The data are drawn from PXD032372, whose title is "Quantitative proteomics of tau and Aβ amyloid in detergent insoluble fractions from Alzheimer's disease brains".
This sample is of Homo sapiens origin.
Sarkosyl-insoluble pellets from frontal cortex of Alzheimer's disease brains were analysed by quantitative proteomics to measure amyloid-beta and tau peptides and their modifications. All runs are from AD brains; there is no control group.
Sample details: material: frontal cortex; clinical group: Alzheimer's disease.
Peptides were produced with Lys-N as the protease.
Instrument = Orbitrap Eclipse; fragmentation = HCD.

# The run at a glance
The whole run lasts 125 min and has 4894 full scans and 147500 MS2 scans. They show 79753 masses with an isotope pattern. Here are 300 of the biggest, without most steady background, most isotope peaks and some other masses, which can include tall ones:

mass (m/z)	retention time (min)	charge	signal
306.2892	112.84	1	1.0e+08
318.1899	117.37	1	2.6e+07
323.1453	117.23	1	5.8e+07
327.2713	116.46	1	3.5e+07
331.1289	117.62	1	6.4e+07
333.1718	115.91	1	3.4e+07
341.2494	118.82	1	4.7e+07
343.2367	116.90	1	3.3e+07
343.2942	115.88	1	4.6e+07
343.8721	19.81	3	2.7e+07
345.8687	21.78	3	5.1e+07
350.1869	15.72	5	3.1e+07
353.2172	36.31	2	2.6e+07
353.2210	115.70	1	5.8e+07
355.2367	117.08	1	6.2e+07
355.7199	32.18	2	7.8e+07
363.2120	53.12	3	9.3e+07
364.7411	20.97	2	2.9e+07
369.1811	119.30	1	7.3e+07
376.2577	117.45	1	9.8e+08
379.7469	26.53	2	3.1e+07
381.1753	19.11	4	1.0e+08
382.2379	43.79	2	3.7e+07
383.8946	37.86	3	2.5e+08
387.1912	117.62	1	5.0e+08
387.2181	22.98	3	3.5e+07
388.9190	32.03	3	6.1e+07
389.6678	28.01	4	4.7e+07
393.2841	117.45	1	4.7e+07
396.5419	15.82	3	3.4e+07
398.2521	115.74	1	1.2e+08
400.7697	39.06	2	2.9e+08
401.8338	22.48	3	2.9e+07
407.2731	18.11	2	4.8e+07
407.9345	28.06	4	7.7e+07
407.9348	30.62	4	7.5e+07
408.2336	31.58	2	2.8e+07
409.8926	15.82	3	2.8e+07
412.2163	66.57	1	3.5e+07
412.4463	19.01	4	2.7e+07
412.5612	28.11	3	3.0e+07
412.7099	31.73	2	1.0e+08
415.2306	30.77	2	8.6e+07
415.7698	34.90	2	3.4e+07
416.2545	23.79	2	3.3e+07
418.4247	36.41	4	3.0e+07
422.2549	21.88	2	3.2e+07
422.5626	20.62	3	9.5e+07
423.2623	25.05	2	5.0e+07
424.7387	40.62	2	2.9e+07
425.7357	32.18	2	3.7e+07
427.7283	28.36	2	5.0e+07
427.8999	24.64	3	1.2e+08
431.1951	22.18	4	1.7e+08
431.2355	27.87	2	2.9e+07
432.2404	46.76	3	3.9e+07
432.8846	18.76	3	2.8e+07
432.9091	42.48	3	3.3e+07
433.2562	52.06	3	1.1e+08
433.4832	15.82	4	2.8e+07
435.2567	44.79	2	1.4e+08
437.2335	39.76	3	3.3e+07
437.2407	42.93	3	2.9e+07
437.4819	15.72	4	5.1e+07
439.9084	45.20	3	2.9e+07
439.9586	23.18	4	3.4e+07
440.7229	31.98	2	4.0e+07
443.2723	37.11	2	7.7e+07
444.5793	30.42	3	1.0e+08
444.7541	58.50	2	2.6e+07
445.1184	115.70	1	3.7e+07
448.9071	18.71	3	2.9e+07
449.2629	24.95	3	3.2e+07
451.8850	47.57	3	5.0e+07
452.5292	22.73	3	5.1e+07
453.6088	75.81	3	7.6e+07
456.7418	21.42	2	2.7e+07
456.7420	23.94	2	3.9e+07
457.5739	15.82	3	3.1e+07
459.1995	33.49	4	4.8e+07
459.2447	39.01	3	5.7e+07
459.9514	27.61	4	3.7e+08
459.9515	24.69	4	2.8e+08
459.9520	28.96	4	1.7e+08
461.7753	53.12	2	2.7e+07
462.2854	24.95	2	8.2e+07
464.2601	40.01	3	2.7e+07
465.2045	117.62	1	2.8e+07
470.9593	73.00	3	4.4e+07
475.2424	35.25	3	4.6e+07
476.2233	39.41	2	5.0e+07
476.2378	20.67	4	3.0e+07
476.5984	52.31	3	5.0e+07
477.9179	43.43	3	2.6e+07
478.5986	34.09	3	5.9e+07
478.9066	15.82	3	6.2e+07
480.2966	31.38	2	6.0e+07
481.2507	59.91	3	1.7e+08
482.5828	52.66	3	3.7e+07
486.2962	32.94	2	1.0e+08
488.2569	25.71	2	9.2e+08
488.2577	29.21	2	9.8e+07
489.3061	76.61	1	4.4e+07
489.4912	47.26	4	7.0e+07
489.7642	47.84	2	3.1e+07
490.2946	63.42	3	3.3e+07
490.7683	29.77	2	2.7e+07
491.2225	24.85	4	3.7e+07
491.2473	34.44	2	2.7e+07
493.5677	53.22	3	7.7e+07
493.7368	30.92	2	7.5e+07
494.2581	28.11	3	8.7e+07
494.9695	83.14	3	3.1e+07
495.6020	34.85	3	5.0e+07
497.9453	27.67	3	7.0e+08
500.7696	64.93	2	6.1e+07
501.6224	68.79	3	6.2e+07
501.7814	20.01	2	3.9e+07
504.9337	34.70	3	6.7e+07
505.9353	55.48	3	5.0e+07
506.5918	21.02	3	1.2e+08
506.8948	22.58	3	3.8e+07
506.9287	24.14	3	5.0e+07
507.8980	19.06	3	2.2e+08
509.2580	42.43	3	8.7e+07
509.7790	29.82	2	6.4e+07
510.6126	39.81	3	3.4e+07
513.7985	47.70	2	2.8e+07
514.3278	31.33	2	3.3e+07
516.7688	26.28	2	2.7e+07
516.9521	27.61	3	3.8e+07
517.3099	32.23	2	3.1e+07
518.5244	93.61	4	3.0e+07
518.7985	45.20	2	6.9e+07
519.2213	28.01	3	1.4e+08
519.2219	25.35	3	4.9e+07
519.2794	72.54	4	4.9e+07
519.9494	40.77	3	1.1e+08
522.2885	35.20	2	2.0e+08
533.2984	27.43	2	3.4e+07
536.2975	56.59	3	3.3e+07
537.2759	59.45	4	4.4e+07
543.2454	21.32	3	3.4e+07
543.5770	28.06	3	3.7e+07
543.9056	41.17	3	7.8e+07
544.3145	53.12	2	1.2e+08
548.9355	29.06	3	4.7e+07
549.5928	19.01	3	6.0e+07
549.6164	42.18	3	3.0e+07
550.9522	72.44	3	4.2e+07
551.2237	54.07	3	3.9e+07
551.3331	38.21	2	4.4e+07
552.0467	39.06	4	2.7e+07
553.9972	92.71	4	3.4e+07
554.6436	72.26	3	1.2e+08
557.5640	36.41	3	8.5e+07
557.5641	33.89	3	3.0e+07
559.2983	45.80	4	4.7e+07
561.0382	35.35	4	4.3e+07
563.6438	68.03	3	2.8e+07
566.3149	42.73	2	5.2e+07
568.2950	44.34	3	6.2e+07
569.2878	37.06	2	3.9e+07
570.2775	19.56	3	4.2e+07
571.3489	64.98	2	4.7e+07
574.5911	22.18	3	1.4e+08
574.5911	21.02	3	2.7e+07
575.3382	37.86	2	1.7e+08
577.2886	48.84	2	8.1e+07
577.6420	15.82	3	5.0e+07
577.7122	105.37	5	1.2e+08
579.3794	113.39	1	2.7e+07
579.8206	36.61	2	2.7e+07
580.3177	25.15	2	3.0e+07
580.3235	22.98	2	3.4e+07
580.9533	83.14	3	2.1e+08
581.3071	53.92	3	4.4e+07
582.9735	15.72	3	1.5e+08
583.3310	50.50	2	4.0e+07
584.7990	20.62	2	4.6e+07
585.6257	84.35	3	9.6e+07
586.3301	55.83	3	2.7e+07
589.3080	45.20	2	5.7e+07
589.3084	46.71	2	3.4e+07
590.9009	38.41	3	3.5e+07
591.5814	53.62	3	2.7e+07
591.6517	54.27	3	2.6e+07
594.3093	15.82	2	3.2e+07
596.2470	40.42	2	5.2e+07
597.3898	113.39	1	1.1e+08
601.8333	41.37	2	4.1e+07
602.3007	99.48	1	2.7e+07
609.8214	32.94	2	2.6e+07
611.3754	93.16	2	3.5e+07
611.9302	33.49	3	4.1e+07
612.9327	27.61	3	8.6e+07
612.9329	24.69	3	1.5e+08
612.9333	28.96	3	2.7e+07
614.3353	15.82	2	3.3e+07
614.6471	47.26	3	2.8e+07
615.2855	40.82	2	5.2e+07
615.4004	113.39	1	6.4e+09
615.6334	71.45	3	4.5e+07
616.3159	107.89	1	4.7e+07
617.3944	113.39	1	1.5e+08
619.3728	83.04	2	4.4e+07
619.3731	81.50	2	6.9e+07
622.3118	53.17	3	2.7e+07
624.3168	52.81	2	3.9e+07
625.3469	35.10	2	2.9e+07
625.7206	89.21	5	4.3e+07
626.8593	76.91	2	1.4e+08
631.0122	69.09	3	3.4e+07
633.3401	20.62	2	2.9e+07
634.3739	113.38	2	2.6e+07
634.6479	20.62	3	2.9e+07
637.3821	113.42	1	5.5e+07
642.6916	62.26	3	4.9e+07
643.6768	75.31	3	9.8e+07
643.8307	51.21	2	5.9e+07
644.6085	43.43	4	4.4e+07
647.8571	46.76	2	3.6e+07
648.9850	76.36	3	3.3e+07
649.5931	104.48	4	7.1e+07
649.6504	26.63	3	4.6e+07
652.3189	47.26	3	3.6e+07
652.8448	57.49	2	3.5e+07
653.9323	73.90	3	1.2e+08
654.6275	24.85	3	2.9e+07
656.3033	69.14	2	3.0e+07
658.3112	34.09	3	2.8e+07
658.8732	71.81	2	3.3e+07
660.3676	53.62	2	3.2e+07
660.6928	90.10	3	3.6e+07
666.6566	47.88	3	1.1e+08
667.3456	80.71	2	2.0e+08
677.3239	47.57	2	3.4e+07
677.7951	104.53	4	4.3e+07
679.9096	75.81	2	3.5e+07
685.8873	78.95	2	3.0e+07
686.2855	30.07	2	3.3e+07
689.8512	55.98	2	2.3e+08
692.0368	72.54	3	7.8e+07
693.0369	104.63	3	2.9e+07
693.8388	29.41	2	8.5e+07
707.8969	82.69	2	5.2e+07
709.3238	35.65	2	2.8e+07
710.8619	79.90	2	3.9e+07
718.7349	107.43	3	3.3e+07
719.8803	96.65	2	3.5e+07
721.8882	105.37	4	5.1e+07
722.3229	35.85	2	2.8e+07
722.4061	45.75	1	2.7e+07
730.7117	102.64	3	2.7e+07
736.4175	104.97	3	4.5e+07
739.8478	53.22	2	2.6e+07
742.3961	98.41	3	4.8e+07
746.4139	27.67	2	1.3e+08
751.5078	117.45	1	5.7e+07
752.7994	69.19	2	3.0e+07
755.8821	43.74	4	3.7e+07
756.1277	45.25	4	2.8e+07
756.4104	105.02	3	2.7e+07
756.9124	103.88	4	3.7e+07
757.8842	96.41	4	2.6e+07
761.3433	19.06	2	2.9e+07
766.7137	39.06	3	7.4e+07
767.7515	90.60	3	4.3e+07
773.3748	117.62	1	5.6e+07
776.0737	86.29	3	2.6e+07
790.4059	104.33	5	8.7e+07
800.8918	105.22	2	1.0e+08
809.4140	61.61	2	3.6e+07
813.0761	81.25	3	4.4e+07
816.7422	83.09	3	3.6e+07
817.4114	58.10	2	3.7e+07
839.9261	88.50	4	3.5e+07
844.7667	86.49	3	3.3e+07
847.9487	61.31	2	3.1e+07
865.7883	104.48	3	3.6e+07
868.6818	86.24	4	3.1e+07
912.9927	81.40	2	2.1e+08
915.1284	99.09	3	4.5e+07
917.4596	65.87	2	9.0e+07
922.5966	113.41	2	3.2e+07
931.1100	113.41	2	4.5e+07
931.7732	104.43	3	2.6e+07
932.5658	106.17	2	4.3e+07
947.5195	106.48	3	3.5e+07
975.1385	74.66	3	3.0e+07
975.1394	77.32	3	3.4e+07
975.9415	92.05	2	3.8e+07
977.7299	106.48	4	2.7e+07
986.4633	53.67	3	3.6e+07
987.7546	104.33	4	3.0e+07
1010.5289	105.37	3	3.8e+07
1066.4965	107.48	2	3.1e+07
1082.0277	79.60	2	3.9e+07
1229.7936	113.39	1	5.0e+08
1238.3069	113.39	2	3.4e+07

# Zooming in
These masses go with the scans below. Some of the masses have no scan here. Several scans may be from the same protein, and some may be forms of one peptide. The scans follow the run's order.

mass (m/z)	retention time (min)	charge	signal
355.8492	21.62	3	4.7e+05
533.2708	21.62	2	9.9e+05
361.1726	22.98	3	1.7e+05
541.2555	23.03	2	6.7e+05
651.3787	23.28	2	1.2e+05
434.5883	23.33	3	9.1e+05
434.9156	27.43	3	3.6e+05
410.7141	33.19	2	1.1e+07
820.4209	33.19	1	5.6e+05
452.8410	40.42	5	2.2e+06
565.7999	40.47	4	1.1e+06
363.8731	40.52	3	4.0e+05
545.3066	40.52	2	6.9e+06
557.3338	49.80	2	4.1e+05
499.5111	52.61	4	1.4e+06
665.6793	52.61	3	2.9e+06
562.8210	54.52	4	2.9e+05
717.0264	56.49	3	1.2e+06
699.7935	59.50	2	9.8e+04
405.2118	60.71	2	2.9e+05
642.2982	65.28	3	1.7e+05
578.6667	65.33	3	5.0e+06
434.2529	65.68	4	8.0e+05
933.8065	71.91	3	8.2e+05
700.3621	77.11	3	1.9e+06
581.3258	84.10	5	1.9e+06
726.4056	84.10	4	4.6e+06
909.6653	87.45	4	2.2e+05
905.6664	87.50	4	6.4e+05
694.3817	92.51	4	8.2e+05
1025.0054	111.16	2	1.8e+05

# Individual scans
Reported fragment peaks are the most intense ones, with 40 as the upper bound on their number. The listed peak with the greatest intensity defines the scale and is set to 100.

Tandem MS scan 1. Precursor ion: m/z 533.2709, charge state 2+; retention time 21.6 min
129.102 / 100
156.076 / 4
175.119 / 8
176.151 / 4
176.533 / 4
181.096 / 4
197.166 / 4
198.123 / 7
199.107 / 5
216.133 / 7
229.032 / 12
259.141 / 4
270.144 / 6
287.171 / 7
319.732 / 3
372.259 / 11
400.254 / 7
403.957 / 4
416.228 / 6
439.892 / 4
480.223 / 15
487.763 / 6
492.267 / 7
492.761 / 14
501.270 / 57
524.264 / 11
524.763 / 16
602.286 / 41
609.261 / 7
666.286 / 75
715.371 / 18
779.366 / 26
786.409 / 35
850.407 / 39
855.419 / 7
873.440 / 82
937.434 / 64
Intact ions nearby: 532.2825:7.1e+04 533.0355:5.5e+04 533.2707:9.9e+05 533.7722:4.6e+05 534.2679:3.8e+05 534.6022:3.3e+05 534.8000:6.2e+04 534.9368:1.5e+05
Likeliest peptide: KSAIGEGM(ox)TR
Probability correct: 99%
Competing matches: -
Peaks accounted for: y(1) (175.119); y(4) (480.223); y(5) (609.261); y(6) (666.286); y(7) (779.366); y(8) (850.407); y(9) (937.434); b(2) (216.133); b(3) (287.171); b(4) (400.254); y(2)-NH3 (259.141); y(6)-CH4SO (602.286); y(7)-CH4SO (715.371); y(8)-CH4SO (786.409); y(9)-CH4SO (873.440); b(2)-H2O (198.123); b(2)-NH3 (199.107); b(3)-NH3 (270.144); a(4) (372.259); prec-CH4SO++ (501.270); prec-H2O++ (524.264); prec-NH3++ (524.763)

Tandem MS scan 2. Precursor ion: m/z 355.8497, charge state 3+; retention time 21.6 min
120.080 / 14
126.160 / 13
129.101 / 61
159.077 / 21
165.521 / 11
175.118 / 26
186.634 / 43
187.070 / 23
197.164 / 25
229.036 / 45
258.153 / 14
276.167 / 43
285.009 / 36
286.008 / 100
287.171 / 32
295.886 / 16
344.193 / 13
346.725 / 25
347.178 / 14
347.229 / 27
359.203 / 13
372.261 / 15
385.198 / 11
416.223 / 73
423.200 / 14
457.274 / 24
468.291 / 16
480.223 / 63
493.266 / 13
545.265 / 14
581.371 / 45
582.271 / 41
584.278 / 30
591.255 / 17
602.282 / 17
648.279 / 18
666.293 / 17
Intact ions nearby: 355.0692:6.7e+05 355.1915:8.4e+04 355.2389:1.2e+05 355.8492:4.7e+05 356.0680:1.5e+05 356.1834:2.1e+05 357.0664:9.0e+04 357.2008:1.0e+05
The same neutral mass as scan 1, at another charge and at about the same time. Recurring here: that scan's b(3), y(1), y(4) and y(6).
Likeliest peptide: KSAIGEGM(ox)TR
Probability correct: 99%
Competing matches: -
Peaks accounted for: y(1) (175.118); y(2) (276.167); y(3) (423.200); y(4) (480.223); y(6) (666.293); b(3) (287.171); b(5) (457.274); y(2)-H2O (258.153); y(3)-CH4SO (359.203); y(4)-CH4SO (416.223); y(5)-CH4SO (545.265); y(5)-H2O (591.255); y(6)-H2O (648.279)

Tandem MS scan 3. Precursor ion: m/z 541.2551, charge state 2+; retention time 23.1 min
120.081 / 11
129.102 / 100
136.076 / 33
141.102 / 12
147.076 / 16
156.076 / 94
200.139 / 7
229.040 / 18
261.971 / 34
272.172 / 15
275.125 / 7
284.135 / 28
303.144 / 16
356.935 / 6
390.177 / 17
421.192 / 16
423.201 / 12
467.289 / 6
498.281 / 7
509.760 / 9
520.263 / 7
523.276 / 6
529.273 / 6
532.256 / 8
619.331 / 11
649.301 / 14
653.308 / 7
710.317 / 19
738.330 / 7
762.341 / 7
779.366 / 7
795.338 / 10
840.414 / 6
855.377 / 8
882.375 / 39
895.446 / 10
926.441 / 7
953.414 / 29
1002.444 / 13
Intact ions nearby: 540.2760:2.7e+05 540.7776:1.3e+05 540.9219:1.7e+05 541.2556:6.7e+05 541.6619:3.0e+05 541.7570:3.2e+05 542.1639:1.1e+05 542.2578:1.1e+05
Likeliest peptide: KASGANYSFH
Probability correct: 99%
Competing matches: -
Peaks accounted for: y(1) (156.076); y(2) (303.144); y(3) (390.177); y(6) (738.330); y(7) (795.338); y(8) (882.375); y(9) (953.414); b(2) (200.139); b(6) (529.273); b(8) (779.366); b(9) (926.441); b(8)-NH3 (762.341); prec-H2O++ (532.256); F immonium (120.081); Y immonium (136.076)

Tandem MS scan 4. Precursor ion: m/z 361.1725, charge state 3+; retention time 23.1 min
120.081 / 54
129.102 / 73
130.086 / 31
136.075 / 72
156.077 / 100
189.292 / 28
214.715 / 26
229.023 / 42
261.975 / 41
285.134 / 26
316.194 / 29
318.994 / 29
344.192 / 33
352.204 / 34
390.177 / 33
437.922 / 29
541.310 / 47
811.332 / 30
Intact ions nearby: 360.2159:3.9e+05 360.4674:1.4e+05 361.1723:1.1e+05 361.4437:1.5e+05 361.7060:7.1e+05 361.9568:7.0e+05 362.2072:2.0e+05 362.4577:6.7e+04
Likeliest peptide: KASGANYSFH
Probability correct: 90%
Competing matches: -
Peaks accounted for: y(1) (156.077); y(3) (390.177); b(4) (344.192); y(2)-H2O (285.134); F immonium (120.081); Y immonium (136.075)

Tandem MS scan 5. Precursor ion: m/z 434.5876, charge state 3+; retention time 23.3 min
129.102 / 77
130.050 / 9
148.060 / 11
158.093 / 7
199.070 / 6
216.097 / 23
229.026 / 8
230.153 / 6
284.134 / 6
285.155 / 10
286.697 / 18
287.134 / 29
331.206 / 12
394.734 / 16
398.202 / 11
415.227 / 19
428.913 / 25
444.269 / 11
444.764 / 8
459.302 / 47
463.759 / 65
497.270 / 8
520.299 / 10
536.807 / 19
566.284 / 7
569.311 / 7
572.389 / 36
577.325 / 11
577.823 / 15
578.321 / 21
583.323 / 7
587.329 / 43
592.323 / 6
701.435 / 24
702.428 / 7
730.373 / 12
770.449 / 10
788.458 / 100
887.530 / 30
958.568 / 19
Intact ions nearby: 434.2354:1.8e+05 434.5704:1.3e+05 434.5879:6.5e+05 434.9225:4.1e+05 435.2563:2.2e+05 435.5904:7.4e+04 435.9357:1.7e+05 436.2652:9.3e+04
Likeliest peptide: KTNAVSEIKRVG
Probability correct: 99%
Competing matches: -
Peaks accounted for: y(3) (331.206); y(4) (459.302); y(5) (572.389); y(5)++ (286.697); y(6) (701.435); y(7) (788.458); y(7)++ (394.734); y(8) (887.530); y(8)++ (444.269); y(9) (958.568); y(10)++ (536.807); y(11)++ (587.329); b(2) (230.153); b(4) (415.227); b(7) (730.373); y(7)-H2O (770.449); y(11)-H2O++ (578.321); b(4)-NH3 (398.202); b(5)-NH3 (497.270); b(6)-H2O (583.323); prec-NH3+++ (428.913); TN internal (216.097); NAV internal (285.155); TNA internal (287.134)

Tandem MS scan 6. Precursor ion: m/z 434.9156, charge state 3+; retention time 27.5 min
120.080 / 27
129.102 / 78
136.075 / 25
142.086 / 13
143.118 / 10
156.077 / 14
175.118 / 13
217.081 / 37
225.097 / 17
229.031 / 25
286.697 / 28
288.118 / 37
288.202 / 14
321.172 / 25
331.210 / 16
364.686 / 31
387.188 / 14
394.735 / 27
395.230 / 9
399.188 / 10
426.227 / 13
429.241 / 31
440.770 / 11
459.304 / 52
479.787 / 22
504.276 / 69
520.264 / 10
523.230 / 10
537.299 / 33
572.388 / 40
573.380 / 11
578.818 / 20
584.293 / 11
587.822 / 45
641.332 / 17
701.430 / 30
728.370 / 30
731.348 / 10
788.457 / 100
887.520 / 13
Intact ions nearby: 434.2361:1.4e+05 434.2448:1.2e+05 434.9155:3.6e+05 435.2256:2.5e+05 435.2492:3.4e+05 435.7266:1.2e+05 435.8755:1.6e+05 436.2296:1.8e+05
Relative to scan 5, this peptide measures about 0.98 Da heavier. Shared peaks include that scan's y(3), y(4), y(5), y(5)++, y(6), y(7), y(7)++ and y(8). Moved by the same mass, divided by the ion's charge: that scan's b(7) to 731.348, y(10)++ to 537.299, y(11)++ to 587.822.
Likeliest peptide: KTN(deam)AVSEIKRVG
Probability correct: 98%
Competing matches: -
Peaks accounted for: y(3) (331.210); y(4) (459.304); y(5) (572.388); y(5)++ (286.697); y(6) (701.430); y(7) (788.457); y(7)++ (394.735); y(8) (887.520); y(9)++ (479.787); y(10)++ (537.299); y(11)++ (587.822); b(7) (731.348); y(11)-H2O++ (578.818); b(4)-NH3 (399.188); prec-NH3+++ (429.241); TN(deam) internal (217.081); TN(deam)A internal (288.118); TN(deam)AV internal (387.188)

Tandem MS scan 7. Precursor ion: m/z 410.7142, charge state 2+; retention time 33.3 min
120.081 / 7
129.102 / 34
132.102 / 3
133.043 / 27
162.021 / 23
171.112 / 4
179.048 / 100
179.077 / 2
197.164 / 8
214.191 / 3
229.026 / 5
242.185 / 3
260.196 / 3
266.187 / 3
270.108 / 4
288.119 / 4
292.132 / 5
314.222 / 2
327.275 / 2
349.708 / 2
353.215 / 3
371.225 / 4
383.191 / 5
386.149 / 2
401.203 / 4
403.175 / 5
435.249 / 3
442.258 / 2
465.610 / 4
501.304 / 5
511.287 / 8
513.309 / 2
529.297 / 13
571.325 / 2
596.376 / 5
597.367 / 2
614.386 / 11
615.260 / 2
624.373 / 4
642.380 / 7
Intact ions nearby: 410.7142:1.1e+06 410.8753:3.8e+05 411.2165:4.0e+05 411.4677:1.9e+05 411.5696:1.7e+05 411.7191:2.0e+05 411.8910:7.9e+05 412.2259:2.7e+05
Likeliest peptide: KIEASLC(cam)
Probability correct: 95%
Competing matches: -
Peaks accounted for: y(1) (179.048); y(2) (292.132); b(2) (242.185); b(3) (371.225); b(4) (442.258); b(5) (529.297); b(6) (642.380); b(3)-H2O (353.215); b(5)-H2O (511.287); b(6)-H2O (624.373); a(2) (214.191); a(5) (501.304); a(6) (614.386); EAS-H2O internal (270.108); EAS internal (288.119); IEAS internal (401.203); C(cam) immonium (133.043)

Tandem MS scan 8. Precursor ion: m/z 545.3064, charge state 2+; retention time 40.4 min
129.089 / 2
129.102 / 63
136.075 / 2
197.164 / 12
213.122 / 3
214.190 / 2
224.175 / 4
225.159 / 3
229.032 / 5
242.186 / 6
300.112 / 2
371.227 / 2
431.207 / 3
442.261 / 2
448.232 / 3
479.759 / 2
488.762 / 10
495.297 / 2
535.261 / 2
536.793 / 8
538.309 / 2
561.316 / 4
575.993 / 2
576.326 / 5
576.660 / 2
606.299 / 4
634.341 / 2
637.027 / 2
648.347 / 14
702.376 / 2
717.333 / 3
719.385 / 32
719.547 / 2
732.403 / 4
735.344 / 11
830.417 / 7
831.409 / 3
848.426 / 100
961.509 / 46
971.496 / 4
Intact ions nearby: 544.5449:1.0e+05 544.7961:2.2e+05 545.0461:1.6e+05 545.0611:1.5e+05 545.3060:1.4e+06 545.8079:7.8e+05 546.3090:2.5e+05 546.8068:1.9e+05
Relative to scan 7, the neutral mass is about 269.18 Da heavier. Recurring here: scan 7's b(2), b(3) and b(4). Shifted by that mass: scan 7's y(1) to 448.232 (y(3) here), y(2) to 561.316 (y(4) here).
Likeliest peptide: KIEASLC(cam)RI
Probability correct: 99%
Competing matches: -
Peaks accounted for: y(3) (448.232); y(4) (561.316); y(5) (648.347); y(6) (719.385); y(7) (848.426); y(8) (961.509); b(2) (242.186); b(3) (371.227); b(4) (442.261); b(8)++ (479.759); y(3)-NH3 (431.207); y(7)-H2O (830.417); b(2)-H2O (224.175); b(2)-NH3 (225.159); b(4)-NH3++ (213.122); a(2) (214.190); prec-NH3++ (536.793)

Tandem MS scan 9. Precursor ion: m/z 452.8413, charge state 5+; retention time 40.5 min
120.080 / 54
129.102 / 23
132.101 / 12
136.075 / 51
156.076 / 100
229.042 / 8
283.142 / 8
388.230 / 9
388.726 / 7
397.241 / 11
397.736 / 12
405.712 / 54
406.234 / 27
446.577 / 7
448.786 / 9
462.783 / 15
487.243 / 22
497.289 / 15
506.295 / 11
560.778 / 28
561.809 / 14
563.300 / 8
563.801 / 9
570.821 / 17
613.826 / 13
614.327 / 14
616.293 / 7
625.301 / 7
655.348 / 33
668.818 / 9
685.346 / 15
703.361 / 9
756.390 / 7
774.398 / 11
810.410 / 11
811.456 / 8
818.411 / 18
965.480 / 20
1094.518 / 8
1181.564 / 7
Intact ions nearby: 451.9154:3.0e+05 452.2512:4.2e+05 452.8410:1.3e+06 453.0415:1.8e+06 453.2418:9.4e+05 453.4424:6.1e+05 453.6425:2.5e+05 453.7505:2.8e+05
Likeliest peptide: KRIPQSTLSEFYPRDSAKH
Probability correct: 90%
Competing matches: -
Peaks accounted for: y(1) (156.076); y(7) (810.410); y(7)++ (405.712); y(8)++ (487.243); y(9)++ (560.778); y(10)++ (625.301); y(11)++ (668.818); b(8)++ (462.783); b(9)++ (506.295); b(10)++ (570.821); y(10)-H2O++ (616.293); b(9)-H2O++ (497.289); b(10)-H2O++ (561.809); PRDSAK internal (655.348); F immonium (120.080); Y immonium (136.075)

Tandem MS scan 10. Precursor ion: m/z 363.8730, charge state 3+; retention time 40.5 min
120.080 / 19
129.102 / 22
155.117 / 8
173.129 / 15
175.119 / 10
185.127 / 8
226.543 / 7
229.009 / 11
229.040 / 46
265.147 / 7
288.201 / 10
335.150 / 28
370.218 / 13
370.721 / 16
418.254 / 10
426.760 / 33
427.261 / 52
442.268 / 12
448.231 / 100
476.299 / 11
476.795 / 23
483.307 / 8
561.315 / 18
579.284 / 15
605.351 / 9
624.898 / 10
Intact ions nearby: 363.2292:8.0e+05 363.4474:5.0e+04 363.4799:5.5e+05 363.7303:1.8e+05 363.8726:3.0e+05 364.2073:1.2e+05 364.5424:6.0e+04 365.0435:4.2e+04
The same neutral mass as scan 8, in a different charge state and at about the same time. Recurring here: scan 8's b(4), y(3) and y(4).
Likeliest peptide: KIEASLC(cam)RI
Probability correct: 99%
Competing matches: -
Peaks accounted for: y(2) (288.201); y(3) (448.231); y(4) (561.315); b(4) (442.268); b(5)++ (265.147)

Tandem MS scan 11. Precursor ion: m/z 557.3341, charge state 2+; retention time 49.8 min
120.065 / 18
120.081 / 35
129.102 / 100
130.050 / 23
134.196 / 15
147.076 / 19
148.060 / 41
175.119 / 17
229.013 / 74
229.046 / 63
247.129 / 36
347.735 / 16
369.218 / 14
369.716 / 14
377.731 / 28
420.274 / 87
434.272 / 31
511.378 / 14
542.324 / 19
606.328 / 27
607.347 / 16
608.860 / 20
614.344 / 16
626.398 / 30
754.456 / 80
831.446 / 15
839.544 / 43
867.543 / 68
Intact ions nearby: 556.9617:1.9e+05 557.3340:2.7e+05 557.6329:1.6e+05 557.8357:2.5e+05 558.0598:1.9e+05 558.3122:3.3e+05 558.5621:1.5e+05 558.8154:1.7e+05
Likeliest peptide: KRLLDQIVE
Probability correct: 99%
Competing matches: -
Peaks accounted for: y(1) (148.060); y(2) (247.129); b(5) (626.398); b(6) (754.456); b(6)++ (377.731); b(7) (867.543); b(7)++ (434.272); y(1)-H2O (130.050); b(6)-NH3++ (369.218); a(7) (839.544)

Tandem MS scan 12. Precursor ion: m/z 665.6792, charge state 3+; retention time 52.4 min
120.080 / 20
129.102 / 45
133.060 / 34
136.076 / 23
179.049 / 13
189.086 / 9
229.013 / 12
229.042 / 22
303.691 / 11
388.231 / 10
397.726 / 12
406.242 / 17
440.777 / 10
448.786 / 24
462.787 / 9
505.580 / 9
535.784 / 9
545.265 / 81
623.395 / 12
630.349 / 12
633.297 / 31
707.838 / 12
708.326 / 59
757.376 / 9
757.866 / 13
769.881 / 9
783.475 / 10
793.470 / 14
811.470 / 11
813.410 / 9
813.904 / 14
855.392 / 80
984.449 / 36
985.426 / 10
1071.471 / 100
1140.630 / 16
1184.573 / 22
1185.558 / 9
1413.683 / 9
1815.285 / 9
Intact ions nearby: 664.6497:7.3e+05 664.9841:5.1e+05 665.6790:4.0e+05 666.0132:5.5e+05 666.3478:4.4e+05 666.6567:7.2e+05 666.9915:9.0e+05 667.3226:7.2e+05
Likeliest peptide: KRIPQSTLSEFYPRDSA
Probability correct: 90%
Competing matches: -
Peaks accounted for: y(5) (545.265); y(6) (708.326); y(7) (855.392); y(8) (984.449); y(9) (1071.471); y(10) (1184.573); b(5) (623.395); b(7) (811.470); b(7)++ (406.242); b(8)++ (462.787); b(10) (1140.630); b(5)-NH3++ (303.691); b(7)-H2O (793.470); b(7)-NH3++ (397.726); a(7) (783.475); ST internal (189.086); F immonium (120.080); Y immonium (136.076)

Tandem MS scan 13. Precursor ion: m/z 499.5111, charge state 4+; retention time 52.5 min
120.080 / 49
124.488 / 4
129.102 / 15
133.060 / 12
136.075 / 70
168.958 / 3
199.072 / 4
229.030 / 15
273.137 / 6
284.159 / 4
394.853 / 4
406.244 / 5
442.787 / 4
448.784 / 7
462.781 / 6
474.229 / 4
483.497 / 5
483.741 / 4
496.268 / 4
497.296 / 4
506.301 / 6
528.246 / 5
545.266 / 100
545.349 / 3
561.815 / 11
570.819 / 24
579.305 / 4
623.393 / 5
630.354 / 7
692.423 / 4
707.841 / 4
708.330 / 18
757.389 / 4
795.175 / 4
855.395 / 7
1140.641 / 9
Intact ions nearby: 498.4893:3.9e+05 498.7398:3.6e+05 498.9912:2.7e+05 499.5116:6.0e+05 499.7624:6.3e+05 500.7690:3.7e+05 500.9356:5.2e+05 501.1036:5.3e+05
Same neutral mass as scan 12, in a different charge state and at about the same time. The peaks in common include that scan's b(5), b(7)++, b(8)++, b(10), y(5), y(6) and y(7).
Likeliest peptide: KRIPQSTLSEFYPRDSA
Probability correct: 90%
Competing matches: -
Peaks accounted for: y(5) (545.266); y(5)++ (273.137); y(6) (708.330); y(7) (855.395); b(5) (623.393); b(7)++ (406.244); b(8)++ (462.781); b(9)++ (506.301); b(10) (1140.641); b(10)++ (570.819); y(5)-NH3 (528.246); b(6)-H2O (692.423); b(9)-H2O++ (497.296); b(10)-H2O++ (561.815); F immonium (120.080); Y immonium (136.075)

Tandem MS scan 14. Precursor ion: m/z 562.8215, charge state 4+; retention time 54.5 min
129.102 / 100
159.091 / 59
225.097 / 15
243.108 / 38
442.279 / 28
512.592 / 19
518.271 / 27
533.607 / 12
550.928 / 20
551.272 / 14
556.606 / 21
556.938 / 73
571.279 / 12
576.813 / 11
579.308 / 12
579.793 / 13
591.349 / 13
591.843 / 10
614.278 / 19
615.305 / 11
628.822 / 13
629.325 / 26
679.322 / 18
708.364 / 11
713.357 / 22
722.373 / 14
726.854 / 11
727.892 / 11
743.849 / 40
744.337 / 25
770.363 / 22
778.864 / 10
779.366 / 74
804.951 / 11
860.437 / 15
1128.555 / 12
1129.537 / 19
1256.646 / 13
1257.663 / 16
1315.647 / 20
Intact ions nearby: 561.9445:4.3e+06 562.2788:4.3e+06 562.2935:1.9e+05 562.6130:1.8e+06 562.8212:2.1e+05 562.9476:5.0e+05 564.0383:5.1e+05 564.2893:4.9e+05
Likeliest peptide: KNAVVQGLEQPHGLVVHPLRG
Probability correct: 60%
Competing matches: -
Peaks accounted for: y(4) (442.279); y(11)++ (591.349); y(15)++ (804.951); b(14)-NH3++ (727.892)

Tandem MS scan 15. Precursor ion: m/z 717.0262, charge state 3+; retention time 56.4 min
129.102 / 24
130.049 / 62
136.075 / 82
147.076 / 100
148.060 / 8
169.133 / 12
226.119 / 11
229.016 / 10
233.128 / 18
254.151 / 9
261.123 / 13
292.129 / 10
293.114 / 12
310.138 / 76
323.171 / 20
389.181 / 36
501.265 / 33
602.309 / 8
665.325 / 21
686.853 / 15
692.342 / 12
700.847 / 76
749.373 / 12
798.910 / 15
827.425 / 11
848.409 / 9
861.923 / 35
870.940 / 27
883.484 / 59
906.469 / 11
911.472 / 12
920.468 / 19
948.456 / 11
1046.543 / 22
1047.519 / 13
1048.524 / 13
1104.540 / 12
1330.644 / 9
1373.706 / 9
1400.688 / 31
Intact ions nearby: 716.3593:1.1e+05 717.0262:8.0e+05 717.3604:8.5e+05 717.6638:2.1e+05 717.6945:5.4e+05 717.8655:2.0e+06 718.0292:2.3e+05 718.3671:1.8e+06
Likeliest peptide: KESGRFQDVGPQAPVGSVYQ
Probability correct: 99%
Competing matches: -
Peaks accounted for: y(1) (147.076); y(2) (310.138); y(7) (749.373); b(8) (948.456); b(9) (1047.519); b(10) (1104.540); b(12)++ (665.325); b(13) (1400.688); b(13)++ (700.847); b(15)++ (798.910); b(16)++ (827.425); b(17)++ (870.940); b(18)++ (920.468); y(1)-NH3 (130.049); y(2)-H2O (292.129); y(2)-NH3 (293.114); b(17)-H2O++ (861.923); PQ internal (226.119); VGP internal (254.151); Y immonium (136.075); b(9) isotope (1048.524)
Likely interfering peptide: PYQYPALTPEQK/2 at m/z 717.86, with b(2) (261.123); b(3) (389.181); y(4) (501.265); y(5) (602.309); y(8) (883.484); y(9) (1046.543)

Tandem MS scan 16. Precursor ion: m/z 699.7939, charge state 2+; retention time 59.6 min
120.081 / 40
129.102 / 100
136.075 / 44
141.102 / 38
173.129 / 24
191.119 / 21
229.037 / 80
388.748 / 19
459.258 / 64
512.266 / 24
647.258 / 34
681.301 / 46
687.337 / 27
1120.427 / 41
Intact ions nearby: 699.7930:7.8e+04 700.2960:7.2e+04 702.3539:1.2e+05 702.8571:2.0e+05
Likeliest peptide: KGDSSGDPC(cam)TDLF
Probability correct: 60%
Competing matches: -
Peaks accounted for: b(7) (647.258); b(11) (1120.427); F immonium (120.081)

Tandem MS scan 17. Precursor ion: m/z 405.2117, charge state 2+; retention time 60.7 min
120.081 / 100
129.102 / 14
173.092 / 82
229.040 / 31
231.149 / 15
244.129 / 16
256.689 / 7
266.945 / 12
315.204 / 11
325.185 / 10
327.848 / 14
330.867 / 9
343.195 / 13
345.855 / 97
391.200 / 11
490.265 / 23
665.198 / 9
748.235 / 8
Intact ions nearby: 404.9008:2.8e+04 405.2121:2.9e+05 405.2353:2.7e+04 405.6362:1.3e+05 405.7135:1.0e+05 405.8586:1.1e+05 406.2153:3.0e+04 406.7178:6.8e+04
Likeliest peptide: SVGVFFPG
Probability correct: 25%
Competing matches: KDVFFGP - 20%; KDVFLGM - 20%; KDFVPFG - 15%
The evidence is split between these peptides.
Peaks accounted for (top candidate): y(2) (173.092); b(3) (244.129); b(4) (343.195); b(5) (490.265); b(4)-H2O (325.185); a(4) (315.204); F immonium (120.081)

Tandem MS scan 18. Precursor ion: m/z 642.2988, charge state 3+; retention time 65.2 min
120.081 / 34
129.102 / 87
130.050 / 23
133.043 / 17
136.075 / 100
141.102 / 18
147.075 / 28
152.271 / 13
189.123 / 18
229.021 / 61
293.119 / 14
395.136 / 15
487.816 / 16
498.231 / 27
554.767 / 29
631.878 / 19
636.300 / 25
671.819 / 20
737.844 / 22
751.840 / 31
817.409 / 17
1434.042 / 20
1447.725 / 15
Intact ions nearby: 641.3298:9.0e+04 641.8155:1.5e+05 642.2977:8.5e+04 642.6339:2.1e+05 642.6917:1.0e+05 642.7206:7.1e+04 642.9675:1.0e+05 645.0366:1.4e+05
Likeliest peptide: KDHADVSNQLYAC(cam)YAIG
Probability correct: 90%
Competing matches: -
Peaks accounted for: y(2) (189.123); b(9)++ (498.231); b(10)++ (554.767); b(11)++ (636.300); b(12)++ (671.819); b(13)++ (751.840); YAC(cam) internal (395.136); C(cam) immonium (133.043); Y immonium (136.075)

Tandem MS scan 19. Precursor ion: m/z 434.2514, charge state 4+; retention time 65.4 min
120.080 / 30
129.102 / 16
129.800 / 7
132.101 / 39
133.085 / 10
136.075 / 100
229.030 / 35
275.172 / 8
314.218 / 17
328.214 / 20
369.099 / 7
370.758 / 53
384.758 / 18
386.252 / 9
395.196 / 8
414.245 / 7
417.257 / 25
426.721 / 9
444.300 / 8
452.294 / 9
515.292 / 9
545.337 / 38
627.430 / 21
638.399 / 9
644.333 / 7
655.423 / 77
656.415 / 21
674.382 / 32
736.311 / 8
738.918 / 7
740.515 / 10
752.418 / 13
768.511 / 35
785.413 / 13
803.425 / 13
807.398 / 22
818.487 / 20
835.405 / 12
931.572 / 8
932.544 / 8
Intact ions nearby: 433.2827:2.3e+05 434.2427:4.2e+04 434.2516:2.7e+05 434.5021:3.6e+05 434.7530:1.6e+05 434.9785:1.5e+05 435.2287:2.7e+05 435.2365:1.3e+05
Likeliest peptide: KRISGLIYEETRGVL
Probability correct: 99%
Competing matches: -
Peaks accounted for: y(1) (132.101); y(5) (545.337); y(6) (674.382); y(7) (803.425); b(6) (655.423); b(6)++ (328.214); b(7) (768.511); b(7)++ (384.758); b(8) (931.572); b(13)++ (752.418); y(7)-H2O (785.413); b(6)-NH3 (638.399); a(6) (627.430); a(7) (740.515); RISG internal (414.245); Y immonium (136.075)

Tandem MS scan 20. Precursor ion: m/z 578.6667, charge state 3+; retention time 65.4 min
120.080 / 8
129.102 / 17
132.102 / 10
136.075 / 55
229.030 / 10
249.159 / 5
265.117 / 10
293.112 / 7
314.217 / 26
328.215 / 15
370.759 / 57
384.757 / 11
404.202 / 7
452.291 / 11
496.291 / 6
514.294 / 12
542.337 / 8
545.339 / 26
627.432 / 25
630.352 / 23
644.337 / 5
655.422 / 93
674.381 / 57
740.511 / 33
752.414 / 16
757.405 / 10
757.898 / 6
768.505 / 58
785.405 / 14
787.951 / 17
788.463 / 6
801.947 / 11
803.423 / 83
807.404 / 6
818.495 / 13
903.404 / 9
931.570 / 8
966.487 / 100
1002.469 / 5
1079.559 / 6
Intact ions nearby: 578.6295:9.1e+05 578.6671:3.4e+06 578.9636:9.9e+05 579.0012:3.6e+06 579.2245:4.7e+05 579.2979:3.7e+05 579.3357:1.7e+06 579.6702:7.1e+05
The same neutral mass as scan 19, in a different charge state and at about the same time. Recurring here: that scan's b(7), b(7)++, b(8), b(13)++, y(1), y(5), y(6) and y(7).
Likeliest peptide: KRISGLIYEETRGVL
Probability correct: 99%
Competing matches: -
Peaks accounted for: y(1) (132.102); y(5) (545.339); y(6) (674.381); y(7) (803.423); y(8) (966.487); y(9) (1079.559); b(5) (542.337); b(6) (655.422); b(6)++ (328.215); b(7) (768.505); b(7)++ (384.757); b(8) (931.570); b(13)++ (752.414); b(14)++ (801.947); y(7)-H2O (785.405); a(6) (627.432); a(7) (740.511); YE-CO internal (265.117); YE internal (293.112); Y immonium (136.075)

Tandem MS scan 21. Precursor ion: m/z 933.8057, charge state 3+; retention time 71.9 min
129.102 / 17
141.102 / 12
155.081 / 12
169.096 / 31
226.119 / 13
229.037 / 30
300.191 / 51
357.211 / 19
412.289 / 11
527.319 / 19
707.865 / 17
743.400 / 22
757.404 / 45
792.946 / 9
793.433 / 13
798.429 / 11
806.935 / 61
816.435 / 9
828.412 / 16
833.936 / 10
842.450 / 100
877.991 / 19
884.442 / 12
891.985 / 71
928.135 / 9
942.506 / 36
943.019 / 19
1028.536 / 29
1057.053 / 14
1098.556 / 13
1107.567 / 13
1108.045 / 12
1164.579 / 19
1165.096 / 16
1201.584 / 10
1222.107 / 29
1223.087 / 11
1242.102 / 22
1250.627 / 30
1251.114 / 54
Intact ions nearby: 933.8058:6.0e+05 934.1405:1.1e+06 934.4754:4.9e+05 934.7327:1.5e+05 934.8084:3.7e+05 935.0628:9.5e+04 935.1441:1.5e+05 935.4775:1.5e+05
Likeliest peptide: KGIIDSTTGEQRQVVAVTGDGTNDGPAL
Probability correct: 99%
Competing matches: -
Peaks accounted for: y(3) (300.191); y(4) (357.211); y(25)++ (1251.114); b(4) (412.289); b(5) (527.319); b(8) (816.435); b(13)++ (707.865); b(14)++ (757.404); b(15)++ (806.935); b(16)++ (842.450); b(17)++ (891.985); b(18)++ (942.506); b(20)++ (1028.536); b(21)++ (1057.053); b(22)++ (1107.567); b(23)++ (1164.579); b(24)++ (1222.107); b(25)++ (1250.627); b(2)-NH3 (169.096); b(3)-H2O++ (141.102); b(8)-H2O (798.429); b(16)-NH3++ (833.936); b(22)-H2O++ (1098.556); b(25)-NH3++ (1242.102); prec-NH3+++ (928.135); GP internal (155.081); GPA internal (226.119)

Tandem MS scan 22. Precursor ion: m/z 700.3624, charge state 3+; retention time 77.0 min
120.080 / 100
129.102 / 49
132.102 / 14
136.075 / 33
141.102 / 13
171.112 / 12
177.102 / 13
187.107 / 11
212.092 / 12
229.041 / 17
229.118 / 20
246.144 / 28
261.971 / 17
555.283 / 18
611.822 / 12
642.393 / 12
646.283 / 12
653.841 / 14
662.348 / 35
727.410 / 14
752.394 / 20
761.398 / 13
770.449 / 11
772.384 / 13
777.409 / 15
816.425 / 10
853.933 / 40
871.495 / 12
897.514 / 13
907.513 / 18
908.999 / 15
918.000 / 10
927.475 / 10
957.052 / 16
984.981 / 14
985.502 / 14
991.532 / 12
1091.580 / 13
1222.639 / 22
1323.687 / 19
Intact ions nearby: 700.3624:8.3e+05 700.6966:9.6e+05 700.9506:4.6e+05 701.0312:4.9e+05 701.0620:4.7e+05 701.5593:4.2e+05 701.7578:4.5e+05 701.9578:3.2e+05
Likeliest peptide: KQLASEDISHITPTQGFNI
Probability correct: 90%
Competing matches: -
Peaks accounted for: y(1) (132.102); y(2) (246.144); b(7) (772.384); b(10)++ (555.283); b(11) (1222.639); b(11)++ (611.822); b(12) (1323.687); b(12)++ (662.348); b(14)++ (761.398); b(16)++ (853.933); b(17)++ (927.475); y(2)-NH3 (229.118); b(2)-H2O++ (120.080); b(12)-NH3++ (653.841); b(14)-H2O++ (752.394); b(15)-H2O++ (816.425)
Likely interfering peptide: KVNNASLIGLGYTQTLRPGV/3 at m/z 701.06, with y(6) (642.393); b(7) (727.410); y(7) (770.449); y(8) (871.495); b(9) (897.514); y(10) (1091.580)

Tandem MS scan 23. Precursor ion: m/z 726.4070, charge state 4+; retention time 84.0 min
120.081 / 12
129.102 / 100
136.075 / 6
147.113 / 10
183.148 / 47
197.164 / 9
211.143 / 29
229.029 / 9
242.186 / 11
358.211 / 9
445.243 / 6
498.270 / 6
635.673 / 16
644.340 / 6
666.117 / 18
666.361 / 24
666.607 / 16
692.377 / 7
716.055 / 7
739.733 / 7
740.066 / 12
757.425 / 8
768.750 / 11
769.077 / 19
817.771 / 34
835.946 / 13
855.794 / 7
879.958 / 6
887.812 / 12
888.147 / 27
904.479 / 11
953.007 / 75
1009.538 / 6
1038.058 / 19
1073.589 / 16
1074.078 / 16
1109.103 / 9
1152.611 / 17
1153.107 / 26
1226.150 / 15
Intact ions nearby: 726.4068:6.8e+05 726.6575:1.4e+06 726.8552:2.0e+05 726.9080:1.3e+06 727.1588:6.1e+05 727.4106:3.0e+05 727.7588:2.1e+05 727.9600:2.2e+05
Likeliest peptide: KIPIFSAAGLPHNEIAAQIC(cam)RQAGLVK
Probability correct: 90%
Competing matches: -
Peaks accounted for: y(1) (147.113); y(15)++ (835.946); y(16)++ (904.479); y(17)++ (953.007); y(17)+++ (635.673); y(18)++ (1009.538); y(19)++ (1038.058); y(19)+++ (692.377); y(20)++ (1073.589); y(20)+++ (716.055); y(21)++ (1109.103); y(21)+++ (739.733); y(22)++ (1152.611); y(22)+++ (768.750); y(23)++ (1226.150); y(23)+++ (817.771); y(25)+++ (887.812); b(2) (242.186); y(1)-H2O (129.102); IP-CO internal (183.148); IP internal (211.143); PIF internal (358.211); PIFS internal (445.243); F immonium (120.081); y(21)+++ isotope (740.066); y(25)+++ isotope (888.147); y(22)++ isotope (1153.107)

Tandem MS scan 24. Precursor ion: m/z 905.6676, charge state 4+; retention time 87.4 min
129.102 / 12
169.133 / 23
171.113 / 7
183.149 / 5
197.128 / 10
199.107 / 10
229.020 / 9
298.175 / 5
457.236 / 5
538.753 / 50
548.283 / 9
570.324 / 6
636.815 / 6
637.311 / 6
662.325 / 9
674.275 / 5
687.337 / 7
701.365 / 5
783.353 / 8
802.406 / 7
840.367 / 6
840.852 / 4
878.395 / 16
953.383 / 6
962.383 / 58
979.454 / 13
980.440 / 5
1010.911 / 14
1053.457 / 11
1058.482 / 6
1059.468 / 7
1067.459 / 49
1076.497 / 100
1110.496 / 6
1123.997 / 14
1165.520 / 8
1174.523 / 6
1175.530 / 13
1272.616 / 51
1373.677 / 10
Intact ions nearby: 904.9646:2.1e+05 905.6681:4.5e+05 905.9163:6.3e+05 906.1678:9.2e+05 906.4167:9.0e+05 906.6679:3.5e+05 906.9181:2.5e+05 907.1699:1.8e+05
Likeliest peptide: KAAADLMTYC(cam)DAHAC(cam)EDPLITPVPTSENPFRE
Probability correct: 90%
Competing matches: -
Peaks accounted for: y(4) (548.283); y(5) (662.325); y(7) (878.395); y(8) (979.454); y(9) (1076.497); y(9)++ (538.753); y(11) (1272.616); y(11)++ (636.815); y(12) (1373.677); y(12)++ (687.337); b(5) (457.236); b(6) (570.324); b(7) (701.365); b(8) (802.406); b(15)++ (840.367); b(17)++ (962.383); b(18)++ (1010.911); b(18)+++ (674.275); b(19)++ (1067.459); b(20)++ (1123.997); b(21)++ (1174.523); b(21)+++ (783.353); y(9)-H2O (1058.482); y(9)-NH3 (1059.468); b(17)-H2O++ (953.383); b(21)-H2O++ (1165.520); PV-CO internal (169.133); TP-CO internal (171.113); PV internal (197.128); TP internal (199.107); TPV internal (298.175); y(11)++ isotope (637.311)

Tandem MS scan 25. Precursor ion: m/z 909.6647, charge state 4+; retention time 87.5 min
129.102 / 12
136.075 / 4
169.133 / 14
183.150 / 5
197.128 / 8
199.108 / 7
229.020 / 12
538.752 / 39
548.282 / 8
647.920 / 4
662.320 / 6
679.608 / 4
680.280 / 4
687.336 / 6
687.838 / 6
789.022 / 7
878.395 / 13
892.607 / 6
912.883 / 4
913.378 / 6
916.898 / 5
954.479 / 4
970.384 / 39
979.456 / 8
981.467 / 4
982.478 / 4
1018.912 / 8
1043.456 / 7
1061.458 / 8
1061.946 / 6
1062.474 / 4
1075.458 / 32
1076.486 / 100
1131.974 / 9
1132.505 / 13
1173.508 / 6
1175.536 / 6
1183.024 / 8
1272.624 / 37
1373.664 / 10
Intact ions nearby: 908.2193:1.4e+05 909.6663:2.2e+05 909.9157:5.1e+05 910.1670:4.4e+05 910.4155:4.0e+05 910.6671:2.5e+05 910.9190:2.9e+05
Compared with scan 24, this peptide measures about 15.99 Da heavier. Recurring here: that scan's y(5), y(7), y(8), y(9), y(9)++, y(11), y(12) and y(12)++. Moved by the same mass, divided by the ion's charge: scan 24's b(17)++ to 970.384, b(18)++ to 1018.912, b(18)+++ to 679.608, b(19)++ to 1075.458, b(20)++ to 1131.974.
Likeliest peptide: KAAADLM(ox)TYC(cam)DAHAC(cam)EDPLITPVPTSENPFRE
Probability correct: 90%
Competing matches: -
Peaks accounted for: y(4) (548.282); y(5) (662.320); y(7) (878.395); y(8) (979.456); y(9) (1076.486); y(9)++ (538.752); y(11) (1272.624); y(12) (1373.664); y(12)++ (687.336); b(9) (981.467); b(16)++ (912.883); b(17)++ (970.384); b(18)++ (1018.912); b(18)+++ (679.608); b(19)++ (1075.458); b(20)++ (1131.974); b(29)+++ (1062.474); b(21)-H2O++ (1173.508); PV-CO internal (169.133); PV internal (197.128); TP internal (199.108); Y immonium (136.075); y(12)++ isotope (687.838); b(16)++ isotope (913.378); b(9) isotope (982.478)

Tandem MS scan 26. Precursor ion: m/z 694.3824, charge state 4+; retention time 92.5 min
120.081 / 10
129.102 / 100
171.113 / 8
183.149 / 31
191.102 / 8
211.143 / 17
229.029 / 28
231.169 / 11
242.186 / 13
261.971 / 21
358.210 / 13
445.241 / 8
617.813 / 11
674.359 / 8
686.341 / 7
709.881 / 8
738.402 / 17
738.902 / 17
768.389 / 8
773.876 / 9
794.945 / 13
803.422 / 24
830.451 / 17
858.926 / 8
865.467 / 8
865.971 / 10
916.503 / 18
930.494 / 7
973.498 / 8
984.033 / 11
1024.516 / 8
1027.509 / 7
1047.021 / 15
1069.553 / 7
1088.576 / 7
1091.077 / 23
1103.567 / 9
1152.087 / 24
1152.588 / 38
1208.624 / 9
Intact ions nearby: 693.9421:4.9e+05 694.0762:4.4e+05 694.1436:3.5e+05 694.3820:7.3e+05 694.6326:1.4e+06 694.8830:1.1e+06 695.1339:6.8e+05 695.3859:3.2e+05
Likeliest peptide: KIPIFSAAGLPHNEIAAQIC(cam)RQAGLV
Probability correct: 90%
Competing matches: -
Peaks accounted for: y(2) (231.169); y(7) (803.422); y(8) (916.503); y(21)++ (1088.576); b(2) (242.186); b(14)++ (738.402); b(15)++ (794.945); b(16)++ (830.451); b(17)++ (865.971); PIF internal (358.210); PIFS internal (445.241); F immonium (120.081); b(14)++ isotope (738.902)

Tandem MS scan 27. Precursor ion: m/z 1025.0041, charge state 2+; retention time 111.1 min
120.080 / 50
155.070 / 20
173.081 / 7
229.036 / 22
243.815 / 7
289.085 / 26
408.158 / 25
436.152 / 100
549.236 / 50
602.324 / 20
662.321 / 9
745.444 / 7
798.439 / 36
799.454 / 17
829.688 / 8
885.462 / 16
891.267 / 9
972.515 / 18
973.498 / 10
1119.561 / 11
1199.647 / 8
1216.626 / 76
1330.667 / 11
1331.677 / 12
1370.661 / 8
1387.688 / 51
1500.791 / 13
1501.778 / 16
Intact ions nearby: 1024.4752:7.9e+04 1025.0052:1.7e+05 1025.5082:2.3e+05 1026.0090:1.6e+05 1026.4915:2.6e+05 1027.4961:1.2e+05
Likeliest peptide: (ac)-MDFLLGNPFSSPVGQRIE
Probability correct: 99%
Competing matches: -
Peaks accounted for: y(5) (602.324); y(7) (798.439); y(8) (885.462); y(9) (972.515); y(10) (1119.561); y(11) (1216.626); y(12) (1330.667); y(13) (1387.688); y(14) (1500.791); b(2) (289.085); b(3) (436.152); b(4) (549.236); b(5) (662.321); y(13)-NH3 (1370.661); a(3) (408.158); F immonium (120.080); y(12) isotope (1331.677)

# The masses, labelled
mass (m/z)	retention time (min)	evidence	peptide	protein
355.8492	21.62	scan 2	KSAIGEGM(ox)TR	ATP6V1B2 (or a close relative)
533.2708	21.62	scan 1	KSAIGEGM(ox)TR	ATP6V1B2 (or a close relative)
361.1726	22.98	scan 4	KASGANYSFH	DBNL
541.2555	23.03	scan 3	KASGANYSFH	DBNL
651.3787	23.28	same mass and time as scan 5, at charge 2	KTNAVSEIKRVG	DBNL
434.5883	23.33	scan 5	KTNAVSEIKRVG	DBNL
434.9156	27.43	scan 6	KTN(deam)AVSEIKRVG	DBNL
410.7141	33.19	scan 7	KIEASLC(cam)	GNG3
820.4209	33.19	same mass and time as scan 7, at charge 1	KIEASLC(cam)	GNG3
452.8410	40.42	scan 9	KRIPQSTLSEFYPRDSAKH	ATP6V1B2
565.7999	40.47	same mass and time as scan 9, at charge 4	KRIPQSTLSEFYPRDSAKH	ATP6V1B2
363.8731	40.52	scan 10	KIEASLC(cam)RI	GNG3
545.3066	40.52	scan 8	KIEASLC(cam)RI	GNG3
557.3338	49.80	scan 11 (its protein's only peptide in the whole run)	KRLLDQIVE	FUBP1 (rests on one peptide)
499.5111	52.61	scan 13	KRIPQSTLSEFYPRDSA	ATP6V1B2
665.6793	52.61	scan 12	KRIPQSTLSEFYPRDSA	ATP6V1B2
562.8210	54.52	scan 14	KNAVVQGLEQPHGLVVHPLRG (uncertain)	LRP1, if the peptide is right
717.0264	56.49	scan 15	KESGRFQDVGPQAPVGSVYQ	DBNL
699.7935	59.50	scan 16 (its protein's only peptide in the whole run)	KGDSSGDPC(cam)TDLF (uncertain)	TRIAP1, if the peptide is right (rests on one peptide)
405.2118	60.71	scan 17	SVGVFFPG (only a guess)	-
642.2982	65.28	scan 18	KDHADVSNQLYAC(cam)YAIG	ATP6V1B2
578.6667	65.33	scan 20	KRISGLIYEETRGVL	H4C1
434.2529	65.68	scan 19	KRISGLIYEETRGVL	H4C1
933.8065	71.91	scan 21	KGIIDSTTGEQRQVVAVTGDGTNDGPAL	ATP2B3
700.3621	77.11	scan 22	KQLASEDISHITPTQGFNI	ARL3
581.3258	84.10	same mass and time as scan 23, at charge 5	KIPIFSAAGLPHNEIAAQIC(cam)RQAGLVK	ATP6V1B2 (or a close relative)
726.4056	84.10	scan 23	KIPIFSAAGLPHNEIAAQIC(cam)RQAGLVK	ATP6V1B2 (or a close relative)
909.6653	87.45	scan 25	KAAADLM(ox)TYC(cam)DAHAC(cam)EDPLITPVPTSENPFRE	GNG3
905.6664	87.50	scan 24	KAAADLMTYC(cam)DAHAC(cam)EDPLITPVPTSENPFRE	GNG3
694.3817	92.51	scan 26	KIPIFSAAGLPHNEIAAQIC(cam)RQAGLV	ATP6V1B2 (or a close relative)
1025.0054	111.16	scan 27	(ac)-MDFLLGNPFSSPVGQRIE	TOM1

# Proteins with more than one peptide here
- Scans 1, 2, 9, 12, 13, 18, 23 and 26: 6 peptides of V-type proton ATPase subunit B, brain isoform (ATP6V1B2, P21281). These scans cover residues 188-214, 403-429 and 493-511 of its 511 residues. 3 of the peptides could also come from a close relative.
- Scans 3, 4, 5, 6 and 15: 3 peptides of Drebrin-like protein (DBNL, Q9UJU6). These scans cover residues 134-175 of its 430 residues.
- Scans 7, 8, 10, 24 and 25: 3 peptides of Guanine nucleotide-binding protein G(I)/G(S)/G(O) subunit gamma-3 (GNG3, P63215). These scans cover residues 24-32 and 36-67 of its 75 residues.